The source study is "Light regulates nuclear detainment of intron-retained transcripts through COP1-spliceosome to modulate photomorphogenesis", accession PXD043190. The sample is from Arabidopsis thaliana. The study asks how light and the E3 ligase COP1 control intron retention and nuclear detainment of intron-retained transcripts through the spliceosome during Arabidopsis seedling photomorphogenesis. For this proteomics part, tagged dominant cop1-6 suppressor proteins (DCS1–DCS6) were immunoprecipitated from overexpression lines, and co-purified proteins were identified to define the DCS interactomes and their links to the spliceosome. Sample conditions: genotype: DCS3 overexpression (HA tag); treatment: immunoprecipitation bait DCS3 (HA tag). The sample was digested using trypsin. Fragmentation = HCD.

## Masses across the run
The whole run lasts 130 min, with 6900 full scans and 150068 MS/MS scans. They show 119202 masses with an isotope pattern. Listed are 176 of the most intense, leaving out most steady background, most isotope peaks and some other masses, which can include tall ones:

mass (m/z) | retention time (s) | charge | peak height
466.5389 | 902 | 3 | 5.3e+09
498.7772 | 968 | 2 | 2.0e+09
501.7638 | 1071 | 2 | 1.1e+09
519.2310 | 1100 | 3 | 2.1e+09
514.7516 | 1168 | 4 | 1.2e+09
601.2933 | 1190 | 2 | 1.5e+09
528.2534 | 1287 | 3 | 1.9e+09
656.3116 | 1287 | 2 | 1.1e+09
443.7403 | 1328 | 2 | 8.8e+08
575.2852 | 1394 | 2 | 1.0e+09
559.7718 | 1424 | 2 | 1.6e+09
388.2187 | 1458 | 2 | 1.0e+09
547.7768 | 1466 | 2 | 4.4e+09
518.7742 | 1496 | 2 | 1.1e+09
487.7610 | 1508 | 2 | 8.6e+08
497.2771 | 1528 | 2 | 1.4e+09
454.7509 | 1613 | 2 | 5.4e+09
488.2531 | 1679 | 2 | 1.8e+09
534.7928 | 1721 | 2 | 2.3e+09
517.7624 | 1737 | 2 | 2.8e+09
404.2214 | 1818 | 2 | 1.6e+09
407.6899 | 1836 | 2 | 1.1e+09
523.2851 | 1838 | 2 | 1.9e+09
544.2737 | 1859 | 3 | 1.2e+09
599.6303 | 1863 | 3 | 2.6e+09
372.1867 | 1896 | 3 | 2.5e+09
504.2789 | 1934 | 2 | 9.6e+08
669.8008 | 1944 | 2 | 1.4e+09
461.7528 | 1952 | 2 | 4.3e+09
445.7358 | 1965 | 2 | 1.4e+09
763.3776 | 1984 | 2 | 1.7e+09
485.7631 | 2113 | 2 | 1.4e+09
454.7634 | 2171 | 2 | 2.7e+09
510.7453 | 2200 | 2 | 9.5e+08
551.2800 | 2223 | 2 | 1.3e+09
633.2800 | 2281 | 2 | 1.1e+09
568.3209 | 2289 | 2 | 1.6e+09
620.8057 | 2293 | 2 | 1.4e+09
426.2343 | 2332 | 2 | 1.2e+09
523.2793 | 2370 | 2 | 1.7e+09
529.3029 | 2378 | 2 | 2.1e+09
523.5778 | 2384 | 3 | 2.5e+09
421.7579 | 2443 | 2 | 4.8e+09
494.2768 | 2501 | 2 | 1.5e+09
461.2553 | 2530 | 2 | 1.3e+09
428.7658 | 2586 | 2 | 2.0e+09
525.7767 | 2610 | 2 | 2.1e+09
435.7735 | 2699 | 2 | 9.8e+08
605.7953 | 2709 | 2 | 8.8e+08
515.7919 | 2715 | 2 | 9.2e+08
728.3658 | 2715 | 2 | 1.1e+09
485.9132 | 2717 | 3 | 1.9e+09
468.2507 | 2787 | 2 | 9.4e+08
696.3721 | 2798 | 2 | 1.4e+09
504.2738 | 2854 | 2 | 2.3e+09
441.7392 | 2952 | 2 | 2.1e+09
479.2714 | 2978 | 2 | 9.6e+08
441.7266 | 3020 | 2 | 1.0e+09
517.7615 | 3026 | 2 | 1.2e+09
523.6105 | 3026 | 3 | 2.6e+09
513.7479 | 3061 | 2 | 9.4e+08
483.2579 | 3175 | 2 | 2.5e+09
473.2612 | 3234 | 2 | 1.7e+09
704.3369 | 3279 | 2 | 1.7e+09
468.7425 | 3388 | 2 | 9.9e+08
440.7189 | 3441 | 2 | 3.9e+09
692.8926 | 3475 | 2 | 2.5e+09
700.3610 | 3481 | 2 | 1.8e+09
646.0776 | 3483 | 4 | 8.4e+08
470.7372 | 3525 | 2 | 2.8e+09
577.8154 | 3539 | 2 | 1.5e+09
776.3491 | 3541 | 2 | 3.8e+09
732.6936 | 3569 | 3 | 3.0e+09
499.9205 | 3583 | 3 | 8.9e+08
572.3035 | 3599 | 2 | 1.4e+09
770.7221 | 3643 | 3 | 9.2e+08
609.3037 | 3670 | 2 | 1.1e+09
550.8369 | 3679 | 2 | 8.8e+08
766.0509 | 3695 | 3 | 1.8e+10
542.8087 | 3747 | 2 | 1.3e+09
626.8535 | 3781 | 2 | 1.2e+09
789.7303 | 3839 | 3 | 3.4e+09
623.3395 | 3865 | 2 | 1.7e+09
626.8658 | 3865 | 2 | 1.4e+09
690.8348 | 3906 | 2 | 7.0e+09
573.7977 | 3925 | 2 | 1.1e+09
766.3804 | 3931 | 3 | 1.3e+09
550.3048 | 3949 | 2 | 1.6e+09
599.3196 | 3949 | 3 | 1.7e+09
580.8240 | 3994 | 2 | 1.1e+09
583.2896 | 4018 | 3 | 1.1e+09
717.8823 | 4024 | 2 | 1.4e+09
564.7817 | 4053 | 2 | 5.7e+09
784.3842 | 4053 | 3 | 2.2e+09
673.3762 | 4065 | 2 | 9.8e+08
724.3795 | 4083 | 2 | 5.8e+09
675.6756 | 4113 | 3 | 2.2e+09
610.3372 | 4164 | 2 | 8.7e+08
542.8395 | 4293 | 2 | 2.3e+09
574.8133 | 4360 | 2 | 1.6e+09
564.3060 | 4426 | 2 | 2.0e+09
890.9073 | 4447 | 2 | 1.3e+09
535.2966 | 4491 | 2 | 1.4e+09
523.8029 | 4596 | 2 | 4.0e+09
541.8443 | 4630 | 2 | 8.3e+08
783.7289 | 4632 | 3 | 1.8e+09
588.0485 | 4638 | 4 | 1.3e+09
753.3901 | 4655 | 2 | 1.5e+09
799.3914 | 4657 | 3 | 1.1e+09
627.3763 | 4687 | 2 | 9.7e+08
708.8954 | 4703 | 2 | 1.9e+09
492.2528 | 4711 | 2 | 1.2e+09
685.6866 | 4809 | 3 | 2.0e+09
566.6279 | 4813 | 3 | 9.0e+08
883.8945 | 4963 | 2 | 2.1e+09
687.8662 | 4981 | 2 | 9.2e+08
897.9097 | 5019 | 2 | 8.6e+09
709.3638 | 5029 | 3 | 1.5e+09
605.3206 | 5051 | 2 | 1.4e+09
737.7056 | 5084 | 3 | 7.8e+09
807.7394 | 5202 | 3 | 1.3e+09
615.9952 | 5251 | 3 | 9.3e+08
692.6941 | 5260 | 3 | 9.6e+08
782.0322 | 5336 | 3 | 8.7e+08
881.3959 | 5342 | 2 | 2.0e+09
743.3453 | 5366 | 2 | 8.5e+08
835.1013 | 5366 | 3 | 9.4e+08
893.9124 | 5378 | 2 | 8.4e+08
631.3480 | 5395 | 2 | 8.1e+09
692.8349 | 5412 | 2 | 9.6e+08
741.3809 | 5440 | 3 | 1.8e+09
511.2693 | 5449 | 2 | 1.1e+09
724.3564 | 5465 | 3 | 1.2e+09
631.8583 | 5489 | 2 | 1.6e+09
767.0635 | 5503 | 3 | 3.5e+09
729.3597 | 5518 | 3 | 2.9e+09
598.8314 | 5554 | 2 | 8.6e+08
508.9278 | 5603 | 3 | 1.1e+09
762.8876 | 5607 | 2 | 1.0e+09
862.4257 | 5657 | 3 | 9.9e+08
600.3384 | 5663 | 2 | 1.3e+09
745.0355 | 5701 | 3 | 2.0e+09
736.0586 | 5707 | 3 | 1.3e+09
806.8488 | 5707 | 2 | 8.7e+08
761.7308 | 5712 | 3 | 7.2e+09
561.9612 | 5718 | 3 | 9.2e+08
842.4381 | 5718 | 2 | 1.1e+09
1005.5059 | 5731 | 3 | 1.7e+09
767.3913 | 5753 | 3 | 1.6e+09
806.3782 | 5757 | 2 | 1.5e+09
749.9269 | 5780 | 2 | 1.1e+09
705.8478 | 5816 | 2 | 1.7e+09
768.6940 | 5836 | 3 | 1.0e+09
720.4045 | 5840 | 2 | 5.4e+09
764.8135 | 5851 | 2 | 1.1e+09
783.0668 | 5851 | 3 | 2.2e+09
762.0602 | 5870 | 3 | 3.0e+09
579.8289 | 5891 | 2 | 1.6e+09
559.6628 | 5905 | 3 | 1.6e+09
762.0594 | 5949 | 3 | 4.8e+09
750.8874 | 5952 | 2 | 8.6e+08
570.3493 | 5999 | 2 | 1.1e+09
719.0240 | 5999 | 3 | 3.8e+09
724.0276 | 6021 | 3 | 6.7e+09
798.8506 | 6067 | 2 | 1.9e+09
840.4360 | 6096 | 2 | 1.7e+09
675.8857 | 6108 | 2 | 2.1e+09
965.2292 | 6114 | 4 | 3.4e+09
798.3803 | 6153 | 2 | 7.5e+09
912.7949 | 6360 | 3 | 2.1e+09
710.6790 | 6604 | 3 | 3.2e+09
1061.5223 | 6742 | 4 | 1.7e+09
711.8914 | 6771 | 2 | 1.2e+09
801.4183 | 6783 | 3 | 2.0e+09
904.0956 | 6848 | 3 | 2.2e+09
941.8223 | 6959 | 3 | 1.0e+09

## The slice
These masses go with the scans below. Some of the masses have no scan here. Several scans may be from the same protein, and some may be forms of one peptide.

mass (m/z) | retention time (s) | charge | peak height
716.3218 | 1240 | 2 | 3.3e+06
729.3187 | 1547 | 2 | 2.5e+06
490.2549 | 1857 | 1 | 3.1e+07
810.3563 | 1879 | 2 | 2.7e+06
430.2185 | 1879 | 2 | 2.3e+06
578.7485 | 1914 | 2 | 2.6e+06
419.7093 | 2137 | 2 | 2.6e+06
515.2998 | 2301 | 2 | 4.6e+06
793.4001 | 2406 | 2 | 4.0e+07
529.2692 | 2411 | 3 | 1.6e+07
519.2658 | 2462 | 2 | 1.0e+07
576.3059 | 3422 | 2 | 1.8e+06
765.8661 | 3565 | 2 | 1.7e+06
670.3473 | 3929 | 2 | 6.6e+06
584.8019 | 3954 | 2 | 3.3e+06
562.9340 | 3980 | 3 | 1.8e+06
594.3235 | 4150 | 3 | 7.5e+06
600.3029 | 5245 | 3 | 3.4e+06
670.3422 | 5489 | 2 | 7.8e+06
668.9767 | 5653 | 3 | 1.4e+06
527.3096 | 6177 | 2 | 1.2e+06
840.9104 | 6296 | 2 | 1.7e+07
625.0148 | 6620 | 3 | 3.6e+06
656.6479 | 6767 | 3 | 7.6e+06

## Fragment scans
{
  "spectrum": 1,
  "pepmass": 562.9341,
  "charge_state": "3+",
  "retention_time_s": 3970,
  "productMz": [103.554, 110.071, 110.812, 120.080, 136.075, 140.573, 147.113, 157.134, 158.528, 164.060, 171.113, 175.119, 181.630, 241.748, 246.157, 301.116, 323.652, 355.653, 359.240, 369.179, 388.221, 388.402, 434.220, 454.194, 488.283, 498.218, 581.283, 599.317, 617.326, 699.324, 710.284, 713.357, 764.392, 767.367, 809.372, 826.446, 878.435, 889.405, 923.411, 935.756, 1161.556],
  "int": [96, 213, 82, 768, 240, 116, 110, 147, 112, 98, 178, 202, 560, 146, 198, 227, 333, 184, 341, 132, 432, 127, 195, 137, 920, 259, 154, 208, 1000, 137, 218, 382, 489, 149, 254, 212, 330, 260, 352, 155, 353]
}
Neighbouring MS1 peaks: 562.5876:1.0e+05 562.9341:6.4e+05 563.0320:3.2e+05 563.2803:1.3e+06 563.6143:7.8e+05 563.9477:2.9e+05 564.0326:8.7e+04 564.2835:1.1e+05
Match: M[Oxidation]NVHPDVNFEELAR - high
From: 26S proteasome regulatory subunit 6A homolog A (RPT5A, Q9SEI2)
Ions assigned:
110.07  imm(H)
120.08  imm(F)
175.12  y1
246.16  y2
355.65  b6(2+)
359.24  y3
488.28  y4
498.22  b4
599.32  y5-H2O
617.33  y5
710.28  b6
713.36  y12(2+)
764.39  y6
809.37  b7
878.44  y7
923.41  b8

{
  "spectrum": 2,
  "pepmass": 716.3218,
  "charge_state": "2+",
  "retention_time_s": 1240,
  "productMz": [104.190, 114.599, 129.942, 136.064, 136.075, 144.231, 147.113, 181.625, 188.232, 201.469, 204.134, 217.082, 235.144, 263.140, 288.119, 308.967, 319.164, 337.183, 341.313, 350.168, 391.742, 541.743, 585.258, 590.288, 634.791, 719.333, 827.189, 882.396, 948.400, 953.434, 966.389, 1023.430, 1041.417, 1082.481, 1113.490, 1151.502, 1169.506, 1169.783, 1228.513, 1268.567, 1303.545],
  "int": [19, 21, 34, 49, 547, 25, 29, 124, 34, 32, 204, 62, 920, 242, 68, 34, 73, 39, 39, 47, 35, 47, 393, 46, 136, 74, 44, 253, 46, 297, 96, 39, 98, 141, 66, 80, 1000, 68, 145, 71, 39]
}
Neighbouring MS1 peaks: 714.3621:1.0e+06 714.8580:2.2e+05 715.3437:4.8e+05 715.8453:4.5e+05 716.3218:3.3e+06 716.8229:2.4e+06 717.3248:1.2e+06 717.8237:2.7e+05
Match: YVSEAYERDDGK - high
From: Protein STRICTOSIDINE SYNTHASE-LIKE 9 (SSL9, Q9M1J6)
Ions assigned:
136.08  imm(Y)
147.11  y1
204.13  y2
217.08  internal SE
235.14  a2
263.14  b2
288.12  internal SEA
319.16  y3
350.17  b3
541.74  y9(2+)
585.26  y10(2+)
590.29  y5
634.79  y11(2+)
719.33  y6
882.40  y7
953.43  y8
1082.48  y9
1113.49  b9
1151.50  y10-H2O
1169.51  y10
1228.51  b10
1268.57  y11

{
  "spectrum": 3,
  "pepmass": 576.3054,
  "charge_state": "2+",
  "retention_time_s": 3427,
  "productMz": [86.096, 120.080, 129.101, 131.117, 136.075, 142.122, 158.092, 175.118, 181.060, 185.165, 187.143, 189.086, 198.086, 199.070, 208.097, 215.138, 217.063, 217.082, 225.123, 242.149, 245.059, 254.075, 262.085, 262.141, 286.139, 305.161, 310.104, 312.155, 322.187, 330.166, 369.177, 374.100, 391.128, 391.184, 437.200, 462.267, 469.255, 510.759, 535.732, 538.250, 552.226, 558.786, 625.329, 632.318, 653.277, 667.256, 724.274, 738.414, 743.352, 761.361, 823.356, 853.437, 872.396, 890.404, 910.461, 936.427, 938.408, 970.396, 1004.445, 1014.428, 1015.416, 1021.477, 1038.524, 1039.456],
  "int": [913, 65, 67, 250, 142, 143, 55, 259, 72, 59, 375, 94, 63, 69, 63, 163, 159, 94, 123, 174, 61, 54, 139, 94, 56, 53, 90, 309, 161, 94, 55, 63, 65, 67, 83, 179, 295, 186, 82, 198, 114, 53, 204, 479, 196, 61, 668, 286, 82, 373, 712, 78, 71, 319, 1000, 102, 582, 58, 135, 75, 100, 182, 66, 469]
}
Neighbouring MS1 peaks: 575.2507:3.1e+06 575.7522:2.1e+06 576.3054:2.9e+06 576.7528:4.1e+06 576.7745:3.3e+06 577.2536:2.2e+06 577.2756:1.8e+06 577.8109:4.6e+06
Match: LQGDLYSLSR - high
From: Trafficking protein particle complex II-specific subunit 130 homolog (TRS130, F4K0C4)
Ions assigned:
86.10  imm(L/I)
136.08  imm(Y)
158.09  y1-NH3
175.12  y1
225.12  b2-NH3
242.15  b2
286.14  internal GDL
462.27  y4
510.76  y9-H2O(2+)
625.33  y5
738.41  y6
853.44  y7
910.46  y8
1038.52  y9
Apparently also in the isolation window: DTIVGDDMMR, 2+, precursor 576.75. Ions: b2 217.08, b3 330.17, y3 437.20, y4 552.23, y5 667.26, y6 724.27, y8 936.43

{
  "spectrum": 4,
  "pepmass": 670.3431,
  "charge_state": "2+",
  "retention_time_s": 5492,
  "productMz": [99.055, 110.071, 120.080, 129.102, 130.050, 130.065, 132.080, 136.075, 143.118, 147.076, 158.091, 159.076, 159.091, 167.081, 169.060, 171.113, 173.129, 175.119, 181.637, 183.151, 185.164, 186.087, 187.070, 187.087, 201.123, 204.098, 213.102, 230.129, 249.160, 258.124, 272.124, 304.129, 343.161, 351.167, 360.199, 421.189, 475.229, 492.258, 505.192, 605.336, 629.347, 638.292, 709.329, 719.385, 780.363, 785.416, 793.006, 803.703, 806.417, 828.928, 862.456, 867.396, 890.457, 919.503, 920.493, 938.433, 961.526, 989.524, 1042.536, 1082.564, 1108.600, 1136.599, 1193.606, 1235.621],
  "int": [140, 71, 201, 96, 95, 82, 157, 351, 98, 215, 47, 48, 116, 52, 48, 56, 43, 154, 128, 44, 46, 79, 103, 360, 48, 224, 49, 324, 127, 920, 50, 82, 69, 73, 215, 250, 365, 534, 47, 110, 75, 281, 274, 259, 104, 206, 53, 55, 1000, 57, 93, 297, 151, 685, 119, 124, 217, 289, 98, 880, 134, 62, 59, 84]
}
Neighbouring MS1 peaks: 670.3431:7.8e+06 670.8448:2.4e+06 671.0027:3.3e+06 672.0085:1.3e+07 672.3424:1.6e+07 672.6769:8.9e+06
Match: AWYLSNLPGYR - high
From: Photosystem I reaction center subunit XI, chloroplastic (PSAL, Q9SUI4)
Ions assigned:
136.08  imm(Y)
158.09  y1-NH3
159.09  imm(W)
173.13  internal LS-CO
175.12  y1
201.12  internal LS
230.13  a2
258.12  b2
360.20  y6(2+)
421.19  b3
475.23  y4-NH3
492.26  y4
605.34  y5
719.39  y6
806.42  y7
919.50  y8
1082.56  y9

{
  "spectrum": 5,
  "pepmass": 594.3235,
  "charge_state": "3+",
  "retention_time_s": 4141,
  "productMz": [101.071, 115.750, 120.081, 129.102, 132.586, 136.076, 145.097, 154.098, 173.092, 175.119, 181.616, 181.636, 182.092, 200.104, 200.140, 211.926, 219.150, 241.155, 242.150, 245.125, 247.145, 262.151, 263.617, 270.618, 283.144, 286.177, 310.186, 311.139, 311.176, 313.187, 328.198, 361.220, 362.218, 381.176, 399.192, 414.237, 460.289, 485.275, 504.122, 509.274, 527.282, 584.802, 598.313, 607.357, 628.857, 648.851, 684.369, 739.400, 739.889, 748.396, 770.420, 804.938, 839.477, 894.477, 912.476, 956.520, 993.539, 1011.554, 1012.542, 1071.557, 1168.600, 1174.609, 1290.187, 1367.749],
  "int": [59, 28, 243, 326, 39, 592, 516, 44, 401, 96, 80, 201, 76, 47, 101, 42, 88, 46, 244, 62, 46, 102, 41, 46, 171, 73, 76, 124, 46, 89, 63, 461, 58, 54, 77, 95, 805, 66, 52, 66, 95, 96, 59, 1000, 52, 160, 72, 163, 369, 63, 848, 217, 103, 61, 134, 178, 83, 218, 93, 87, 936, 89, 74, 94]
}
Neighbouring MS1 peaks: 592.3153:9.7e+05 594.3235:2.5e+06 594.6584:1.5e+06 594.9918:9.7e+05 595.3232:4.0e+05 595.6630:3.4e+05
Match: TAIQAKPDSVYFVVSR - high
From: Rubredoxin family protein (AN1_LOCUS22495, A0A5S9Y595)
Ions assigned:
101.07  imm(Q)
120.08  imm(F)
136.08  imm(Y)
145.10  a2
173.09  b2
175.12  y1
200.10  internal QA
200.14  internal AK
219.15  internal FV-CO
242.15  internal IQ
245.13  y2-NH3
247.15  internal FV
262.15  y2
283.14  internal YF-CO
286.18  b3
311.14  internal YF
313.19  internal AIQ
328.20  internal QAK
361.22  y3
414.24  b4
460.29  y4
485.28  b5
509.27  internal VYFV
584.80  y10(2+)
607.36  y5
648.85  y11(2+)
684.37  y12(2+)
739.40  y13-H2O(2+)
739.89  y13-NH3(2+)
748.40  y13(2+)
770.42  y6
804.94  y14(2+)
894.48  b9-H2O
912.48  b9
956.52  y8
993.54  b10-H2O
1011.55  b10
1071.56  y9
1168.60  y10
1174.61  b11
1367.75  y12

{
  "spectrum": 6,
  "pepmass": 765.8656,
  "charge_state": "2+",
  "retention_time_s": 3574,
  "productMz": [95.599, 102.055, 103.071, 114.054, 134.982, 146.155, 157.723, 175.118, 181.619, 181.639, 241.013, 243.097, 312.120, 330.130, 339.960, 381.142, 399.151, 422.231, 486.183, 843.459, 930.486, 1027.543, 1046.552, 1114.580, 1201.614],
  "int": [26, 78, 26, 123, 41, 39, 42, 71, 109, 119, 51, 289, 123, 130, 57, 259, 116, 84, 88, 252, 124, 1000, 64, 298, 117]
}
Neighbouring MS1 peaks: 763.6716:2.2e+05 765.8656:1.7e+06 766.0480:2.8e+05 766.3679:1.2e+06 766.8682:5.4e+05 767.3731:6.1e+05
Match: [Acetyl]-AESSSPSPTEEIVR - high
From: Peroxisome biogenesis protein 22 (PEX22, Q9LSX7)
Ions assigned:
102.06  imm(E)
114.05  b1
175.12  y1
243.10  b2
312.12  b3-H2O
330.13  b3
399.15  b4-H2O
422.23  y7(2+)
486.18  b5-H2O
843.46  y7
930.49  y8
1027.54  y9
1114.58  y10
1201.61  y11

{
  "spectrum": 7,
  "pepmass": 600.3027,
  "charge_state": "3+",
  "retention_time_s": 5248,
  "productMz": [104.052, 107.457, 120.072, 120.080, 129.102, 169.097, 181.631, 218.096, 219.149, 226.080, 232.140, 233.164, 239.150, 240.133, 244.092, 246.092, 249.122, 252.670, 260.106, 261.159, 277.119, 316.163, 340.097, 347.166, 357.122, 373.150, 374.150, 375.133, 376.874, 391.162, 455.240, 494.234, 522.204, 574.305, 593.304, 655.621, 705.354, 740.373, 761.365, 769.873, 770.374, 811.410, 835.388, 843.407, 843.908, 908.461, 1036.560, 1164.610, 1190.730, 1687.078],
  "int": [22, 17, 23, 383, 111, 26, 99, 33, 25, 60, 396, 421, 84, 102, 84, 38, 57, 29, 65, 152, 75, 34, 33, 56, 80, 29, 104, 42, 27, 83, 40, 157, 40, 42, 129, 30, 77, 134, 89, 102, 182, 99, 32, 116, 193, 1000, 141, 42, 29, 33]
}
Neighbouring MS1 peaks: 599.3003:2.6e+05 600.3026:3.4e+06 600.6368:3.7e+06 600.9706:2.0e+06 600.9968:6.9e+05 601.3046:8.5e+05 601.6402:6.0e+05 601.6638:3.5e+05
Match: IFENMQKPAFVFDGR - high
From: UDP-glucose 6-dehydrogenase 3 (UGD3, Q9LF33)
Ions assigned:
104.05  imm(M)
120.08  imm(F)
169.10  internal PA
218.10  internal NM-CO
226.08  internal EN-H2O
232.14  y2
233.16  a2
244.09  internal EN
246.09  internal NM
249.12  internal FE-CO
260.11  internal MQ
261.16  b2
277.12  internal FE
316.16  internal PAF
347.17  y3
357.12  internal ENM-H2O
373.15  internal FEN-H2O
374.15  internal NMQ
375.13  internal ENM
391.16  internal FEN
494.23  y4
522.20  internal FENM
593.30  y5
705.35  y12(2+)
740.37  y6
761.37  y13-NH3(2+)
769.87  y13(2+)
770.37  y13(2+) iso1
811.41  y7
843.41  y14(2+)
843.91  y14(2+) iso1
908.46  y8
1036.56  y9
1164.61  y10

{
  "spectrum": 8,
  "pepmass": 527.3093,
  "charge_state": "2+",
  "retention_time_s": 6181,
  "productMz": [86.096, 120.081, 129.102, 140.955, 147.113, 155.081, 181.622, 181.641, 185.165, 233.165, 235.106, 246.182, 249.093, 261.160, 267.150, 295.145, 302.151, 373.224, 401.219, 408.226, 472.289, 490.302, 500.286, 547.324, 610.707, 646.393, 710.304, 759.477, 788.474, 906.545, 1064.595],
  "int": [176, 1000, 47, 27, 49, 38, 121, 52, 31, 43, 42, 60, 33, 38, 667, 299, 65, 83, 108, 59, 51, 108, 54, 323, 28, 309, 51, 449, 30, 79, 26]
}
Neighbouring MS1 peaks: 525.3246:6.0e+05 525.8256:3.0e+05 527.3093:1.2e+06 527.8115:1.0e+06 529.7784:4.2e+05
Match: FFLVGPFVK - high
From: Photosystem I reaction center subunit XI, chloroplastic (PSAL, Q9SUI4)
Ions assigned:
86.10  imm(L/I)
120.08  imm(F)
129.10  y1-H2O
147.11  y1
155.08  internal GP
233.17  internal FL-CO
246.18  y2
261.16  internal FL
267.15  a2
295.15  b2
302.15  internal GPF
401.22  internal VGPF
408.23  b3
472.29  y4-H2O
490.30  y4
547.32  y5
646.39  y6
759.48  y7
906.55  y8

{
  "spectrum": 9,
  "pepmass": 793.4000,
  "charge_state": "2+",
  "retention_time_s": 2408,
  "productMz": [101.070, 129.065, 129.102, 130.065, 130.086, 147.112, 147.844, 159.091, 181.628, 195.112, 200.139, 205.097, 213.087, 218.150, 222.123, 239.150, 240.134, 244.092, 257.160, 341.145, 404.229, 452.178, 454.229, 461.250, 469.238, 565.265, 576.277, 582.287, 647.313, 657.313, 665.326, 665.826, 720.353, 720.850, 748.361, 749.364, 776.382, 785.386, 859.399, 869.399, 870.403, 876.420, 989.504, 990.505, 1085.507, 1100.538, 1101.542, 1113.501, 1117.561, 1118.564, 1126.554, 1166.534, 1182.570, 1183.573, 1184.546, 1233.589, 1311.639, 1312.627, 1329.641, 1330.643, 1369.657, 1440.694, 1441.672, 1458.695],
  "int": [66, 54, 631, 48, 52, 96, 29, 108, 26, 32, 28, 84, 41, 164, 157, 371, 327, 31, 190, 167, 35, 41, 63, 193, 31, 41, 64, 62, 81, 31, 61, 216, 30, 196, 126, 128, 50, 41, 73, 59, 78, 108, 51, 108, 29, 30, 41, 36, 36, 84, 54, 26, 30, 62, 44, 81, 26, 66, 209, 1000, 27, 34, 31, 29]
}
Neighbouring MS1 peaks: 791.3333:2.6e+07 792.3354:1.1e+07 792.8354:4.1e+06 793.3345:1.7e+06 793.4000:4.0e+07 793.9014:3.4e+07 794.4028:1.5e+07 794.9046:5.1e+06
Match: KQPDQLQTADGWAK - high
From: Photosystem I reaction center subunit XI, chloroplastic (PSAL, Q9SUI4)
Ions assigned:
101.07  imm(Q)
129.10  y1-H2O
130.09  y1-NH3
147.11  y1
159.09  imm(W)
200.14  y2-H2O
213.09  internal PD
218.15  y2
239.15  b2-H2O
240.13  b2-NH3
244.09  internal DQ
257.16  b2
341.15  internal QPD
404.23  y3
454.23  internal PDQL
461.25  y4
469.24  b4
576.28  y5
582.29  internal PDQLQ
647.31  y6
665.33  y12(2+)
720.35  b13(2+)
748.36  y7
859.40  y8-NH3
876.42  y8
989.50  y9
1100.54  y10-NH3
1117.56  y10
1182.57  b11
1311.64  y12-H2O
1329.64  y12

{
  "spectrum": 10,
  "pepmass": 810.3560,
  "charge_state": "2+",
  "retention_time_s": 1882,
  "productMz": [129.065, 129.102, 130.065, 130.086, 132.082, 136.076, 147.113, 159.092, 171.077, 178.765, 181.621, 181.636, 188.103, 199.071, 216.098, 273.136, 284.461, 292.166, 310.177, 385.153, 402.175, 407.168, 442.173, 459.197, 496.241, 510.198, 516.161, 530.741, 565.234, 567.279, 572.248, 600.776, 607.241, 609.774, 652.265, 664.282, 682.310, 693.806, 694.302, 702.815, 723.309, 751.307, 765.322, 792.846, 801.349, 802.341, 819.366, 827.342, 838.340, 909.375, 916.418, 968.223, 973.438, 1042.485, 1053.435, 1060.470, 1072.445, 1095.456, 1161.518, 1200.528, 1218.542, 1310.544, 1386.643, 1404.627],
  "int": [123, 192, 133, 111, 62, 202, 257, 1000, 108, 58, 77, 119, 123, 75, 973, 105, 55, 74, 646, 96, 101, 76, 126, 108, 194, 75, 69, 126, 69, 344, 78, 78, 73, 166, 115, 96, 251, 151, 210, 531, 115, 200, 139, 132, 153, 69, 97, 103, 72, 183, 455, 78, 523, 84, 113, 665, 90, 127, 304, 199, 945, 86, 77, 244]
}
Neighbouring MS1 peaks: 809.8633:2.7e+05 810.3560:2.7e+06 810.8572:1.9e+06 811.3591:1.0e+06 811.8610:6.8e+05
Match: TNWGTSGPHDAGEYK - high
From: Beta-amylase 3, chloroplastic (BAM3, O23553)
Ions assigned:
129.07  internal AG
129.10  y1-H2O
130.09  y1-NH3
136.08  imm(Y)
147.11  y1
159.09  imm(W)
188.10  a2
199.07  b2-NH3
216.10  b2
292.17  y2-H2O
310.18  y2
385.15  b3-NH3
402.18  b3
407.17  internal GPHD
442.17  b4-NH3
459.20  b4
496.24  y4
530.74  y10(2+)
567.28  y5
600.78  y12-H2O(2+)
609.77  y12(2+)
682.31  y6
693.81  y13-H2O(2+)
694.30  y13-NH3(2+)
702.82  y13(2+)
801.35  b8
802.34  y7-NH3
819.37  y7
916.42  y8
973.44  y9
1053.44  b10
1060.47  y10
1161.52  y11
1200.53  y12-H2O
1218.54  y12
1310.54  b13
1404.63  y13

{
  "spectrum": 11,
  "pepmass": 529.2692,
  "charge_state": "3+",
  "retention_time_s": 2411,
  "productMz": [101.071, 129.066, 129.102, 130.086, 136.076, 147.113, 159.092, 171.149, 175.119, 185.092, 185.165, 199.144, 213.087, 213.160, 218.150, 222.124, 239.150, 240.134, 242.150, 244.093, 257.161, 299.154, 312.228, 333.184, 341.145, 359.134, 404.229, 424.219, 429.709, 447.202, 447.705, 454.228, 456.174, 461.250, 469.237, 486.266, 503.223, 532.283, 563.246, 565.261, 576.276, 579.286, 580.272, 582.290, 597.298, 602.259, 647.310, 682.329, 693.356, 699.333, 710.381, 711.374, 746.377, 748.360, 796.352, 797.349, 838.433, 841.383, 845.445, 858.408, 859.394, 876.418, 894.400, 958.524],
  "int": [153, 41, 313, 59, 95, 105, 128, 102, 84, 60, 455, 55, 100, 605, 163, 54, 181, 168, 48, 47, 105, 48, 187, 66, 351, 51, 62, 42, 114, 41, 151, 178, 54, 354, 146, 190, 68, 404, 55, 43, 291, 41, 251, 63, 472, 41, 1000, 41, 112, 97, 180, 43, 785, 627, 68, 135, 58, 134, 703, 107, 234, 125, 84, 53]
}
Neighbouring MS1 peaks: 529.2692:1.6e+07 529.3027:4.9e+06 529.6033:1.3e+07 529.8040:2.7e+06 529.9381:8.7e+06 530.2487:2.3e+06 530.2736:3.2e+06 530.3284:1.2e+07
Same neutral mass as scan 9, at another charge and at about the same time. The peaks in common include that scan's y1, y2, y3, y4, y5, y6, y7 and y8.
Match: KQPDQLQTADGWAK - high
From: Photosystem I reaction center subunit XI, chloroplastic (PSAL, Q9SUI4)
Ions assigned:
101.07  imm(Q)
129.10  y1-H2O
130.09  y1-NH3
147.11  y1
159.09  imm(W)
185.09  internal PD-CO
213.09  internal PD
218.15  y2
239.15  b2-H2O
240.13  b2-NH3
242.15  internal QL
244.09  internal DQ
257.16  b2
299.15  b5(2+)
341.15  internal QPD
359.13  internal DGW
404.23  y3
429.71  y8-H2O(2+)
454.23  internal PDQL
461.25  y4
469.24  b4
576.28  y5
579.29  b5-H2O
580.27  b5-NH3
582.29  internal PDQLQ
597.30  b5
647.31  y6
693.36  b6-NH3
710.38  b6
748.36  y7
838.43  b7
858.41  y8-H2O
859.39  y8-NH3
876.42  y8

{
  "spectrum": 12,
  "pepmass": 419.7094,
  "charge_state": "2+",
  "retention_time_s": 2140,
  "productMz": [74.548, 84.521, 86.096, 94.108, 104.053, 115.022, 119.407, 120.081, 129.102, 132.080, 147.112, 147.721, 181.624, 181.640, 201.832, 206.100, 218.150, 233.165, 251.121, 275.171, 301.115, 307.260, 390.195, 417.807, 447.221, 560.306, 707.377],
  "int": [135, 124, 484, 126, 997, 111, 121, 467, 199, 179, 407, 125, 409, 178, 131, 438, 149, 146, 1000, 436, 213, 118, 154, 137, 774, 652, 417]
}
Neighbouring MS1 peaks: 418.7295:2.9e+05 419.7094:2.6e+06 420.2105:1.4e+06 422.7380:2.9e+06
Match: MFIGDGAK - high
From: 26S proteasome regulatory subunit 6A homolog A (RPT5A, Q9SEI2) (or a close relative)
Ions assigned:
86.10  imm(L/I)
104.05  imm(M)
120.08  imm(F)
129.10  y1-H2O
147.11  y1
218.15  y2
251.12  a2
275.17  y3
301.12  internal GDGA
390.20  y4
447.22  y5
560.31  y6
707.38  y7

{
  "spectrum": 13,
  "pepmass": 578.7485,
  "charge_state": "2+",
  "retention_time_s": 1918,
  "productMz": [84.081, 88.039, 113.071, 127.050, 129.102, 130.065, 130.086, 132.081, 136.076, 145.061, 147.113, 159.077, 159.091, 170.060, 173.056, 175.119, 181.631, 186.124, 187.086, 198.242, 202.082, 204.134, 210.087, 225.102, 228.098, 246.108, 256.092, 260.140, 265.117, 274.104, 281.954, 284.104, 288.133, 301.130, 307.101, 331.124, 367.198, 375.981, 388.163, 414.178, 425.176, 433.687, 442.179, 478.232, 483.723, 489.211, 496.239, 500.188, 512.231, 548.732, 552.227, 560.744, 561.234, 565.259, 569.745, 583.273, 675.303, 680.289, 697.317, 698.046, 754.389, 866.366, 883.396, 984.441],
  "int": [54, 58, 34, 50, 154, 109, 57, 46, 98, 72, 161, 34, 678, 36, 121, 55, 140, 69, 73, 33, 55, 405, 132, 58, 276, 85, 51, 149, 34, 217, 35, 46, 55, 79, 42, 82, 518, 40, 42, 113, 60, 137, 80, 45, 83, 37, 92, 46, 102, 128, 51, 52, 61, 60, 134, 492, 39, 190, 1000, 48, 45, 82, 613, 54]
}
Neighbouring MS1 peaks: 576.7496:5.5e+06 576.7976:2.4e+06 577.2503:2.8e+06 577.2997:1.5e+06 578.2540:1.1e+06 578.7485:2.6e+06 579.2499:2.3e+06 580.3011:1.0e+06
Match: DGTWNSEYGK - high
From: Beta-amylase 3, chloroplastic (BAM3, O23553)
Ions assigned:
84.08  imm(K-NH3)
88.04  a1
129.10  y1-H2O
130.09  y1-NH3
136.08  imm(Y)
145.06  a2
147.11  y1
159.08  internal GT
159.09  imm(W)
173.06  b2
186.12  y2-H2O
202.08  internal NS
204.13  y2
246.11  a3
256.09  b3-H2O
260.14  internal TW-CO
274.10  b3
288.13  internal TW
301.13  internal WN
331.12  internal NSE
367.20  y3
388.16  internal WNS
433.69  y7-NH3(2+)
478.23  y4-H2O
483.72  y8-H2O(2+)
489.21  internal TWNS
496.24  y4
512.23  y9-H2O(2+)
565.26  y5-H2O
569.75  precursor-H2O(2+)
583.27  y5
680.29  y6-NH3
697.32  y6
866.37  y7-NH3
883.40  y7
984.44  y8

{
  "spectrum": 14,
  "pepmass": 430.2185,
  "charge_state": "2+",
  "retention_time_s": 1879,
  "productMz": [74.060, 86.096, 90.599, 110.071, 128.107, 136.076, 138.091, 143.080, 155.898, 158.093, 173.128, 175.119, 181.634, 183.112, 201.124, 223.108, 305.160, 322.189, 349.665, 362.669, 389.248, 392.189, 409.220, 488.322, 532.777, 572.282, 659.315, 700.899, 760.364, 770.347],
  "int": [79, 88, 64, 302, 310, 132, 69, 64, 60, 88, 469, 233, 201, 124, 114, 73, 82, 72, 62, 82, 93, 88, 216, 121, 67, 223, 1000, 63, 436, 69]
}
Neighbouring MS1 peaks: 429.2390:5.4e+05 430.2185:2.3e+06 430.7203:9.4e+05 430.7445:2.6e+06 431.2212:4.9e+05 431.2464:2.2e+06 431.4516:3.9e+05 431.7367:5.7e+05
Match: VTSYSFR - high
From: Isoamylase 2, chloroplastic (ISA2, Q8L735)
Ions assigned:
74.06  imm(T)
136.08  imm(Y)
158.09  y1-NH3
173.13  a2
175.12  y1
183.11  b2-H2O
201.12  b2
305.16  y2-NH3
322.19  y2
392.19  y3-NH3
409.22  y3
572.28  y4
659.32  y5
760.36  y6

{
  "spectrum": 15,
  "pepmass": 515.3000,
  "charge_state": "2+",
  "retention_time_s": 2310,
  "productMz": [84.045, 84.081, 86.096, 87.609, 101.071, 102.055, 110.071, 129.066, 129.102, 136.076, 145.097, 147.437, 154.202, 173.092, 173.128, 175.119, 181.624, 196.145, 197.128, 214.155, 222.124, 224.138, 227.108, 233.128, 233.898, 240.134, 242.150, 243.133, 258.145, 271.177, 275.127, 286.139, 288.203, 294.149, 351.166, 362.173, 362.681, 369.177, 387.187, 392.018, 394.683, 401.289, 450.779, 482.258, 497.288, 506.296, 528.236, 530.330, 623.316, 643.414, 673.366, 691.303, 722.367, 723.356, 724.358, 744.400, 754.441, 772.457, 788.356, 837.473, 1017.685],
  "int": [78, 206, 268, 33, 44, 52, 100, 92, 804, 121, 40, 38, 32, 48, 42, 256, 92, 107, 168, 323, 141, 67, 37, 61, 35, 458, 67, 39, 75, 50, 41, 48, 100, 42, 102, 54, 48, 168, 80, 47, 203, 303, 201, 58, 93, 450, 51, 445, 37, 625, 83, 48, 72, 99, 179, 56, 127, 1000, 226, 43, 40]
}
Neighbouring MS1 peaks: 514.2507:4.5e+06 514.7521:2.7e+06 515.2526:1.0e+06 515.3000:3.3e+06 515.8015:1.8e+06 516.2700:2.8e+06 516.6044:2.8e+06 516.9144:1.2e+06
Match: EKELEILR - low / KEELEILR - very low
Ions assigned (top candidate):
84.05  imm(E-H2O)
84.08  imm(K-NH3)
86.10  imm(L/I)
102.06  a1
175.12  y1
240.13  b2-H2O
243.13  internal EL
258.15  b2
271.18  y2-NH3
288.20  y2
369.18  b3-H2O
387.19  b3
401.29  y3
450.78  y7(2+)
482.26  b4-H2O
506.30  precursor-H2O(2+)
530.33  y4
643.41  y5
754.44  y6-H2O
772.46  y6
837.47  b7-H2O

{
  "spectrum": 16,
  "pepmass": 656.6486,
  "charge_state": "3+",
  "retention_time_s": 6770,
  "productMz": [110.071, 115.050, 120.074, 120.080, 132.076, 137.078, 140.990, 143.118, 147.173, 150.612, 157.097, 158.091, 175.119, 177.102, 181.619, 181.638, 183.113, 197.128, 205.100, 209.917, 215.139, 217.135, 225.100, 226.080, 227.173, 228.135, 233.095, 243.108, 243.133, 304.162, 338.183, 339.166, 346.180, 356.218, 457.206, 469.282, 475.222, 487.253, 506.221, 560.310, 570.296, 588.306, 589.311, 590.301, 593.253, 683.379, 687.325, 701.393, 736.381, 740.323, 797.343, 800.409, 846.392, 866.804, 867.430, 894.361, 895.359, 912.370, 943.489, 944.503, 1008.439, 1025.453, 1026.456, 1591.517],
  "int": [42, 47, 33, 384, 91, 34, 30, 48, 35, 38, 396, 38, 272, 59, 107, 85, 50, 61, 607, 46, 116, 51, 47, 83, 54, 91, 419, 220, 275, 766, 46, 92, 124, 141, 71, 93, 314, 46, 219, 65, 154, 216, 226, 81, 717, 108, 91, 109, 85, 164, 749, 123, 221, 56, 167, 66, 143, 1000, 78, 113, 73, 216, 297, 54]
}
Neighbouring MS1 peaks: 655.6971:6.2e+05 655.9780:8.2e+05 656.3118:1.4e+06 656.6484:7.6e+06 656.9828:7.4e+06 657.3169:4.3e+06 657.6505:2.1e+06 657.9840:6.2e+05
Match: TMLELLNQLDGFSSDER - high
From: 26S proteasome regulatory subunit 6A homolog A (RPT5A, Q9SEI2)
Ions assigned:
120.08  imm(F)
158.09  y1-NH3
175.12  y1
205.10  a2
215.14  internal LE-CO
227.17  internal LL
228.14  internal LN
233.10  b2
243.11  internal NQ
243.13  internal LE
304.16  y2
346.18  b3
356.22  internal LEL
475.22  b4
506.22  y4
560.31  a5
570.30  b5-H2O
588.31  b5
593.25  y5
683.38  b6-H2O
701.39  b6
740.32  y6
797.34  y7
894.36  y8-H2O
912.37  y8
943.49  b8
1025.45  y9

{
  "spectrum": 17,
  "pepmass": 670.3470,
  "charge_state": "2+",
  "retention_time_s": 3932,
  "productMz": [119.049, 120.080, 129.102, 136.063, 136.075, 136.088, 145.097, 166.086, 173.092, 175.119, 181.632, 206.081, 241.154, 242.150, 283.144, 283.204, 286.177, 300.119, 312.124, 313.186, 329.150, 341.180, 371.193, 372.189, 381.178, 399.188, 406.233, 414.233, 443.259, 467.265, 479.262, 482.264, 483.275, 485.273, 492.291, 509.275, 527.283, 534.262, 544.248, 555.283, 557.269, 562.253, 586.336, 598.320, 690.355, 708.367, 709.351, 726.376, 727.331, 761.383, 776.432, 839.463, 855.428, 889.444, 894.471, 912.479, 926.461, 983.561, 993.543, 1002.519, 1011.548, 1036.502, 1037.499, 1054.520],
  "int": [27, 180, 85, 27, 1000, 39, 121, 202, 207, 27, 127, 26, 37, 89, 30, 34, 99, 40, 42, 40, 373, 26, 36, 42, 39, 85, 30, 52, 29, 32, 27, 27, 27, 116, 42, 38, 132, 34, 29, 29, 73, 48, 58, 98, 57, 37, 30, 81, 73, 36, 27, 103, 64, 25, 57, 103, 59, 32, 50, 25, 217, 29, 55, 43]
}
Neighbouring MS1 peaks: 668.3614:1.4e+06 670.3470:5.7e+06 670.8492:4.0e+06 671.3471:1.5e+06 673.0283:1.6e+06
Compared with scan 5, the neutral mass is about 441.27 Da lighter. Shared peaks include scan 5's b2, b3, b4, b5, b9 and b10. Shifted by that mass: scan 5's y5 to 166.09 (y1 here), y6 to 329.15 (y2 here), y10 to 727.33 (y6 here), y12 to 926.46 (y8 here).
Match: TAIQAKPDSVYF - high
From: Rubredoxin family protein (AN1_LOCUS22495, A0A5S9Y595)
Ions assigned:
120.08  imm(F)
136.08  imm(Y)
145.10  a2
166.09  y1
173.09  b2
242.15  internal IQ
286.18  b3
300.12  internal PDS
313.19  internal AIQ
329.15  y2
341.18  internal KPD
399.19  internal PDSV
414.23  b4
467.27  b5-H2O
485.27  b5
562.25  internal PDSVY
727.33  y6
855.43  y7
894.47  b9-H2O
912.48  b9
926.46  y8
993.54  b10-H2O
1011.55  b10
1036.50  y9-H2O
1037.50  y9-NH3
1054.52  y9

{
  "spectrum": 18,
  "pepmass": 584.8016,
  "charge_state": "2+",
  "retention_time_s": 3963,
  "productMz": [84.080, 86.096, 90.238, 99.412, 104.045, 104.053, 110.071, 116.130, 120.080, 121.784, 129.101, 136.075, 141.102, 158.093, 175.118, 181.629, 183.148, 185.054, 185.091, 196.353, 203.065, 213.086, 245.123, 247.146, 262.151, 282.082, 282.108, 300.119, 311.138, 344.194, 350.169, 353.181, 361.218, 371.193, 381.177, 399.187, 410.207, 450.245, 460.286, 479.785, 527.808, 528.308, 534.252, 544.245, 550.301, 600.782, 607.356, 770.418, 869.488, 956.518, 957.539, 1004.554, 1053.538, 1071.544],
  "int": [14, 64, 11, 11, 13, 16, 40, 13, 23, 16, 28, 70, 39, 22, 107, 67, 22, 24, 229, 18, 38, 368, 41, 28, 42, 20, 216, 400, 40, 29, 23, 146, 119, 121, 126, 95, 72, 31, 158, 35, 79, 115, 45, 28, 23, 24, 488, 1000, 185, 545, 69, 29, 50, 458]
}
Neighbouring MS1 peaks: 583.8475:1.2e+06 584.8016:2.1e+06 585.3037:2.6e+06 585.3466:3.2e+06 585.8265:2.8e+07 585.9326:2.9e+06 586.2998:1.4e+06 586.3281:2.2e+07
Against scan 5, the neutral mass is about 612.36 Da lighter. The peaks in common include scan 5's y1, y2, y3, y4, y5, y6, y8 and y9. Moved by the same mass: that scan's b9 to 300.12 (b3 here), b10 to 399.19 (b4 here).
Match: PDSVYFVVSR - high
From: Rubredoxin family protein (AN1_LOCUS22495, A0A5S9Y595)
Ions assigned:
120.08  imm(F)
136.08  imm(Y)
158.09  y1-NH3
175.12  y1
185.05  internal DS-H2O
185.09  a2
203.07  internal DS
213.09  b2
245.12  y2-NH3
262.15  y2
282.11  b3-H2O
300.12  b3
311.14  internal YF
344.19  y3-NH3
350.17  internal SVY
361.22  y3
371.19  a4
381.18  b4-H2O
399.19  b4
410.21  internal VYF
460.29  y4
544.25  b5-H2O
607.36  y5
770.42  y6
869.49  y7
956.52  y8
1053.54  y9-H2O
1071.54  y9

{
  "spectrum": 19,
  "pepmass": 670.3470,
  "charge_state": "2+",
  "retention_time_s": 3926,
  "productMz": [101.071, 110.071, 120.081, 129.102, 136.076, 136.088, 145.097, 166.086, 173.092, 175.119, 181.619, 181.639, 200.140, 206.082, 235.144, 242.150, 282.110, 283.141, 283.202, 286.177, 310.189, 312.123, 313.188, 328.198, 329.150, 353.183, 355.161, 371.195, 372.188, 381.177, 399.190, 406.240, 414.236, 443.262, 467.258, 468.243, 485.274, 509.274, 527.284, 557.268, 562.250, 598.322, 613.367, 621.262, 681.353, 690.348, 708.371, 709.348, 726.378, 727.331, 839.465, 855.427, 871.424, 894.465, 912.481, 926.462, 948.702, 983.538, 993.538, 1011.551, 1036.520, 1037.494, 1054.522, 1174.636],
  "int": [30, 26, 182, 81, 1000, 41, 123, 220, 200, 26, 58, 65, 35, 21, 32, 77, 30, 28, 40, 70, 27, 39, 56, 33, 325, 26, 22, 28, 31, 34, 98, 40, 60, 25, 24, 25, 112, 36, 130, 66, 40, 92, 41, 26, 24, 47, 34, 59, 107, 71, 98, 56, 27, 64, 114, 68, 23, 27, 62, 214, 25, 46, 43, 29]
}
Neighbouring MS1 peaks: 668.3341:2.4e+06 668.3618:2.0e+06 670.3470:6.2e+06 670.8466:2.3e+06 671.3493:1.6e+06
The same precursor as scan 17 and at about the same time. Shared peaks include scan 17's b9, b10, y1, y2, y6, y7, y8 and y9.
Match: TAIQAKPDSVYF - high
From: Rubredoxin family protein (AN1_LOCUS22495, A0A5S9Y595)
Ions assigned:
101.07  imm(Q)
120.08  imm(F)
136.08  imm(Y)
145.10  a2
166.09  y1
173.09  b2
200.14  internal AK
242.15  internal IQ
286.18  b3
313.19  internal AIQ
328.20  internal QAK
329.15  y2
399.19  internal PDSV
414.24  b4
467.26  b5-H2O
468.24  b5-NH3
485.27  b5
562.25  internal PDSVY
613.37  b6
727.33  y6
855.43  y7
894.47  b9-H2O
912.48  b9
926.46  y8
993.54  b10-H2O
1011.55  b10
1036.52  y9-H2O
1037.49  y9-NH3
1054.52  y9

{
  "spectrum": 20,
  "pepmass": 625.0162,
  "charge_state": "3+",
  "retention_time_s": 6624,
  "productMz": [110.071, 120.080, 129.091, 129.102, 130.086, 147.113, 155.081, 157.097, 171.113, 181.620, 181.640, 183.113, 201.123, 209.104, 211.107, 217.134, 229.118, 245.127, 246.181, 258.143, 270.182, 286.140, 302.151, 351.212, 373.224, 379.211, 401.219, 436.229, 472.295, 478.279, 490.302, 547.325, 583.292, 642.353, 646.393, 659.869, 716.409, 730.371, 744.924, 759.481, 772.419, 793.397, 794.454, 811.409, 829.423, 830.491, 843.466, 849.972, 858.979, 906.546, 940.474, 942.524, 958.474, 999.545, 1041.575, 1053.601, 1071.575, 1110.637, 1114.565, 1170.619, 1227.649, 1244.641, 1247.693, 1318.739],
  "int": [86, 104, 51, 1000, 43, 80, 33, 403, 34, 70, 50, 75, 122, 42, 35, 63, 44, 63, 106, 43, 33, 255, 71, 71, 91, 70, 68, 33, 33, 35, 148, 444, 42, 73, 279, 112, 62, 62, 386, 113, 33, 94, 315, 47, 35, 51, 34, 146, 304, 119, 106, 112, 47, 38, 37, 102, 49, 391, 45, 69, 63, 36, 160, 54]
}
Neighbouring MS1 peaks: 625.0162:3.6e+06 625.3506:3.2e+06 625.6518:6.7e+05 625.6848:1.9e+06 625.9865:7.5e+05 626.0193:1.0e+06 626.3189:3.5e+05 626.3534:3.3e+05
Relative to scan 8, this peptide measures about 819.42 Da heavier. The peaks in common include scan 8's y1, y2, y4, y5, y6, y7 and y8. Moved by the same mass: that scan's b2 to 1114.57 (b11 here), b3 to 1227.65 (b12 here).
Match: GVEVGLAHGFFLVGPFVK - high
From: Photosystem I reaction center subunit XI, chloroplastic (PSAL, Q9SUI4)
Ions assigned:
110.07  imm(H)
120.08  imm(F)
129.10  a2
130.09  y1-NH3
147.11  y1
155.08  internal GP
157.10  b2
171.11  internal GL
201.12  internal VE-CO
209.10  internal AH
211.11  internal VE-H2O
217.13  internal PF-CO
229.12  internal VE
245.13  internal PF
246.18  y2
258.14  a3
270.18  internal VGL
286.14  b3
302.15  internal GPF
379.21  internal GLAH
401.22  internal VGPF
472.30  y4-H2O
490.30  y4
547.33  y5
646.39  y6
659.87  y12(2+)
716.41  y13(2+)
744.92  y14(2+)
759.48  y7
794.45  y15(2+)
849.97  y16-H2O(2+)
858.98  y16(2+)
906.55  y8
1053.60  y9
1110.64  y10
1114.57  b11
1227.65  b12
1247.69  y11
1318.74  y12

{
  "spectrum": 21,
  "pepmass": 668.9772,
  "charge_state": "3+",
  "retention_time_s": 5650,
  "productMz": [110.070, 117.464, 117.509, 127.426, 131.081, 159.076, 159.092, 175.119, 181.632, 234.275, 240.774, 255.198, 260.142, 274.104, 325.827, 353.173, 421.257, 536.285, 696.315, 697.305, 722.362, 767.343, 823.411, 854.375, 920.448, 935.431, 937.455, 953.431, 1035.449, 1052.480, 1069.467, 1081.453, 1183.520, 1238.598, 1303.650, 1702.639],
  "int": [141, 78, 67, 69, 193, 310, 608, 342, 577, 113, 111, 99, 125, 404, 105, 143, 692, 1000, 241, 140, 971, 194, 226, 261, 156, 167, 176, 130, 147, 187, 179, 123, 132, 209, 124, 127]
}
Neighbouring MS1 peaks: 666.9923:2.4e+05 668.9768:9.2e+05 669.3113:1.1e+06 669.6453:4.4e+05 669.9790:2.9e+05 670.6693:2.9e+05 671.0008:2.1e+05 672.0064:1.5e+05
Match: TGDVWHASVDNTWDFVR - high
From: Isoamylase 2, chloroplastic (ISA2, Q8L735)
Ions assigned:
110.07  imm(H)
131.08  a2
159.08  b2
159.09  imm(W)
175.12  y1
274.10  b3
353.17  y5-NH3(2+)
421.26  y3
536.29  y4
696.32  b6
722.36  y5
767.34  b7
823.41  y6
854.38  b8
935.43  b9-H2O
937.46  y7
1035.45  y8-NH3
1052.48  y8
1238.60  y10

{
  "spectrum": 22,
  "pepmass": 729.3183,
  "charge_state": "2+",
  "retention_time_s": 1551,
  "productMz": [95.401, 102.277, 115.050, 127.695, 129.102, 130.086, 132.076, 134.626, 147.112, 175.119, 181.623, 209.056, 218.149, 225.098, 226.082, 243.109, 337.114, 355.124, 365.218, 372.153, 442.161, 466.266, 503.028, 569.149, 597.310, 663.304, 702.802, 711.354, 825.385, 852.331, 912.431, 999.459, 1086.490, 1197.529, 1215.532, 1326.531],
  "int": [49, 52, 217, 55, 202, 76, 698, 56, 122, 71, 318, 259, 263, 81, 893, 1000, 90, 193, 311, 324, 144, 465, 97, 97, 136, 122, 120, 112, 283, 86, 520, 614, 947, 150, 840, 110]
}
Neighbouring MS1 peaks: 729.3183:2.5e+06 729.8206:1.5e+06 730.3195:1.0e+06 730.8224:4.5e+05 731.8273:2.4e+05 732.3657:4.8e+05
Match: NQESSSNNMTFAK - high
From: Beta-amylase 3, chloroplastic (BAM3, O23553)
Ions assigned:
129.10  y1-H2O
130.09  y1-NH3
147.11  y1
218.15  y2
225.10  b2-H2O
226.08  b2-NH3
243.11  b2
355.12  b3-NH3
365.22  y3
372.15  b3
442.16  b4-NH3
466.27  y4
597.31  y5
711.35  y6
825.39  y7
912.43  y8
999.46  y9
1086.49  y10
1197.53  y11-H2O
1215.53  y11

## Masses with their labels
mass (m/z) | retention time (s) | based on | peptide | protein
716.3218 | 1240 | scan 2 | YVSEAYERDDGK | SSL9
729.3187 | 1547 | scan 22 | NQESSSNNMTFAK | BAM3
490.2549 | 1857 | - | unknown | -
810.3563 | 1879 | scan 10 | TNWGTSGPHDAGEYK | BAM3
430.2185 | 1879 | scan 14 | VTSYSFR | ISA2
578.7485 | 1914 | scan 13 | DGTWNSEYGK | BAM3
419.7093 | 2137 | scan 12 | MFIGDGAK | RPT5A (or a close relative)
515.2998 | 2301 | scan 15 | EKELEILR (uncertain) | -
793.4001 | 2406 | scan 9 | KQPDQLQTADGWAK | PSAL
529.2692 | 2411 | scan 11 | KQPDQLQTADGWAK | PSAL
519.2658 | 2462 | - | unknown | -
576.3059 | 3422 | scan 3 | LQGDLYSLSR | TRS130
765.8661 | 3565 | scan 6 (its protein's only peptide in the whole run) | [Acetyl]-AESSSPSPTEEIVR | PEX22 (rests on one peptide)
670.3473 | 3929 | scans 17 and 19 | TAIQAKPDSVYF | Rubredoxin family protein (A0A5S9Y595)
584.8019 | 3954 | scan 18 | PDSVYFVVSR | Rubredoxin family protein (A0A5S9Y595)
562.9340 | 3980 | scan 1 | M[Oxidation]NVHPDVNFEELAR | RPT5A
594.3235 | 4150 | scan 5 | TAIQAKPDSVYFVVSR | Rubredoxin family protein (A0A5S9Y595)
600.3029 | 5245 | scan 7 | IFENMQKPAFVFDGR | UGD3
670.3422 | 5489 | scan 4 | AWYLSNLPGYR | PSAL
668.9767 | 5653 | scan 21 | TGDVWHASVDNTWDFVR | ISA2
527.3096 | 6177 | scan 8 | FFLVGPFVK | PSAL
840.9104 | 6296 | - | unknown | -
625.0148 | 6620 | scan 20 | GVEVGLAHGFFLVGPFVK | PSAL
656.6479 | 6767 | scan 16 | TMLELLNQLDGFSSDER | RPT5A

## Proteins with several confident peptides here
- Scans 1, 12 and 16: 3 peptides of 26S proteasome regulatory subunit 6A homolog A (RPT5A, Q9SEI2). These scans cover residues 244-251, 294-310 and 358-371 of its 424 residues. 1 of the peptides could also come from a close relative.
- Scans 4, 8, 9, 11 and 20: 4 peptides of Photosystem I reaction center subunit XI, chloroplastic (PSAL, Q9SUI4). These scans cover residues 85-95, 104-121 and 176-189 of its 219 residues.
- Scans 5, 17, 18 and 19: 3 peptides of Rubredoxin family protein (AN1_LOCUS22495, A0A5S9Y595). These scans cover residues 150-165 of its 271 residues.
- Scans 10, 13 and 22: 3 peptides of Beta-amylase 3, chloroplastic (BAM3, O23553). These scans cover residues 22-34, 301-315 and 327-336 of its 548 residues.
- Scans 14 and 21: 2 peptides of Isoamylase 2, chloroplastic (ISA2, Q8L735). These scans cover residues 95-101 and 284-300 of its 882 residues.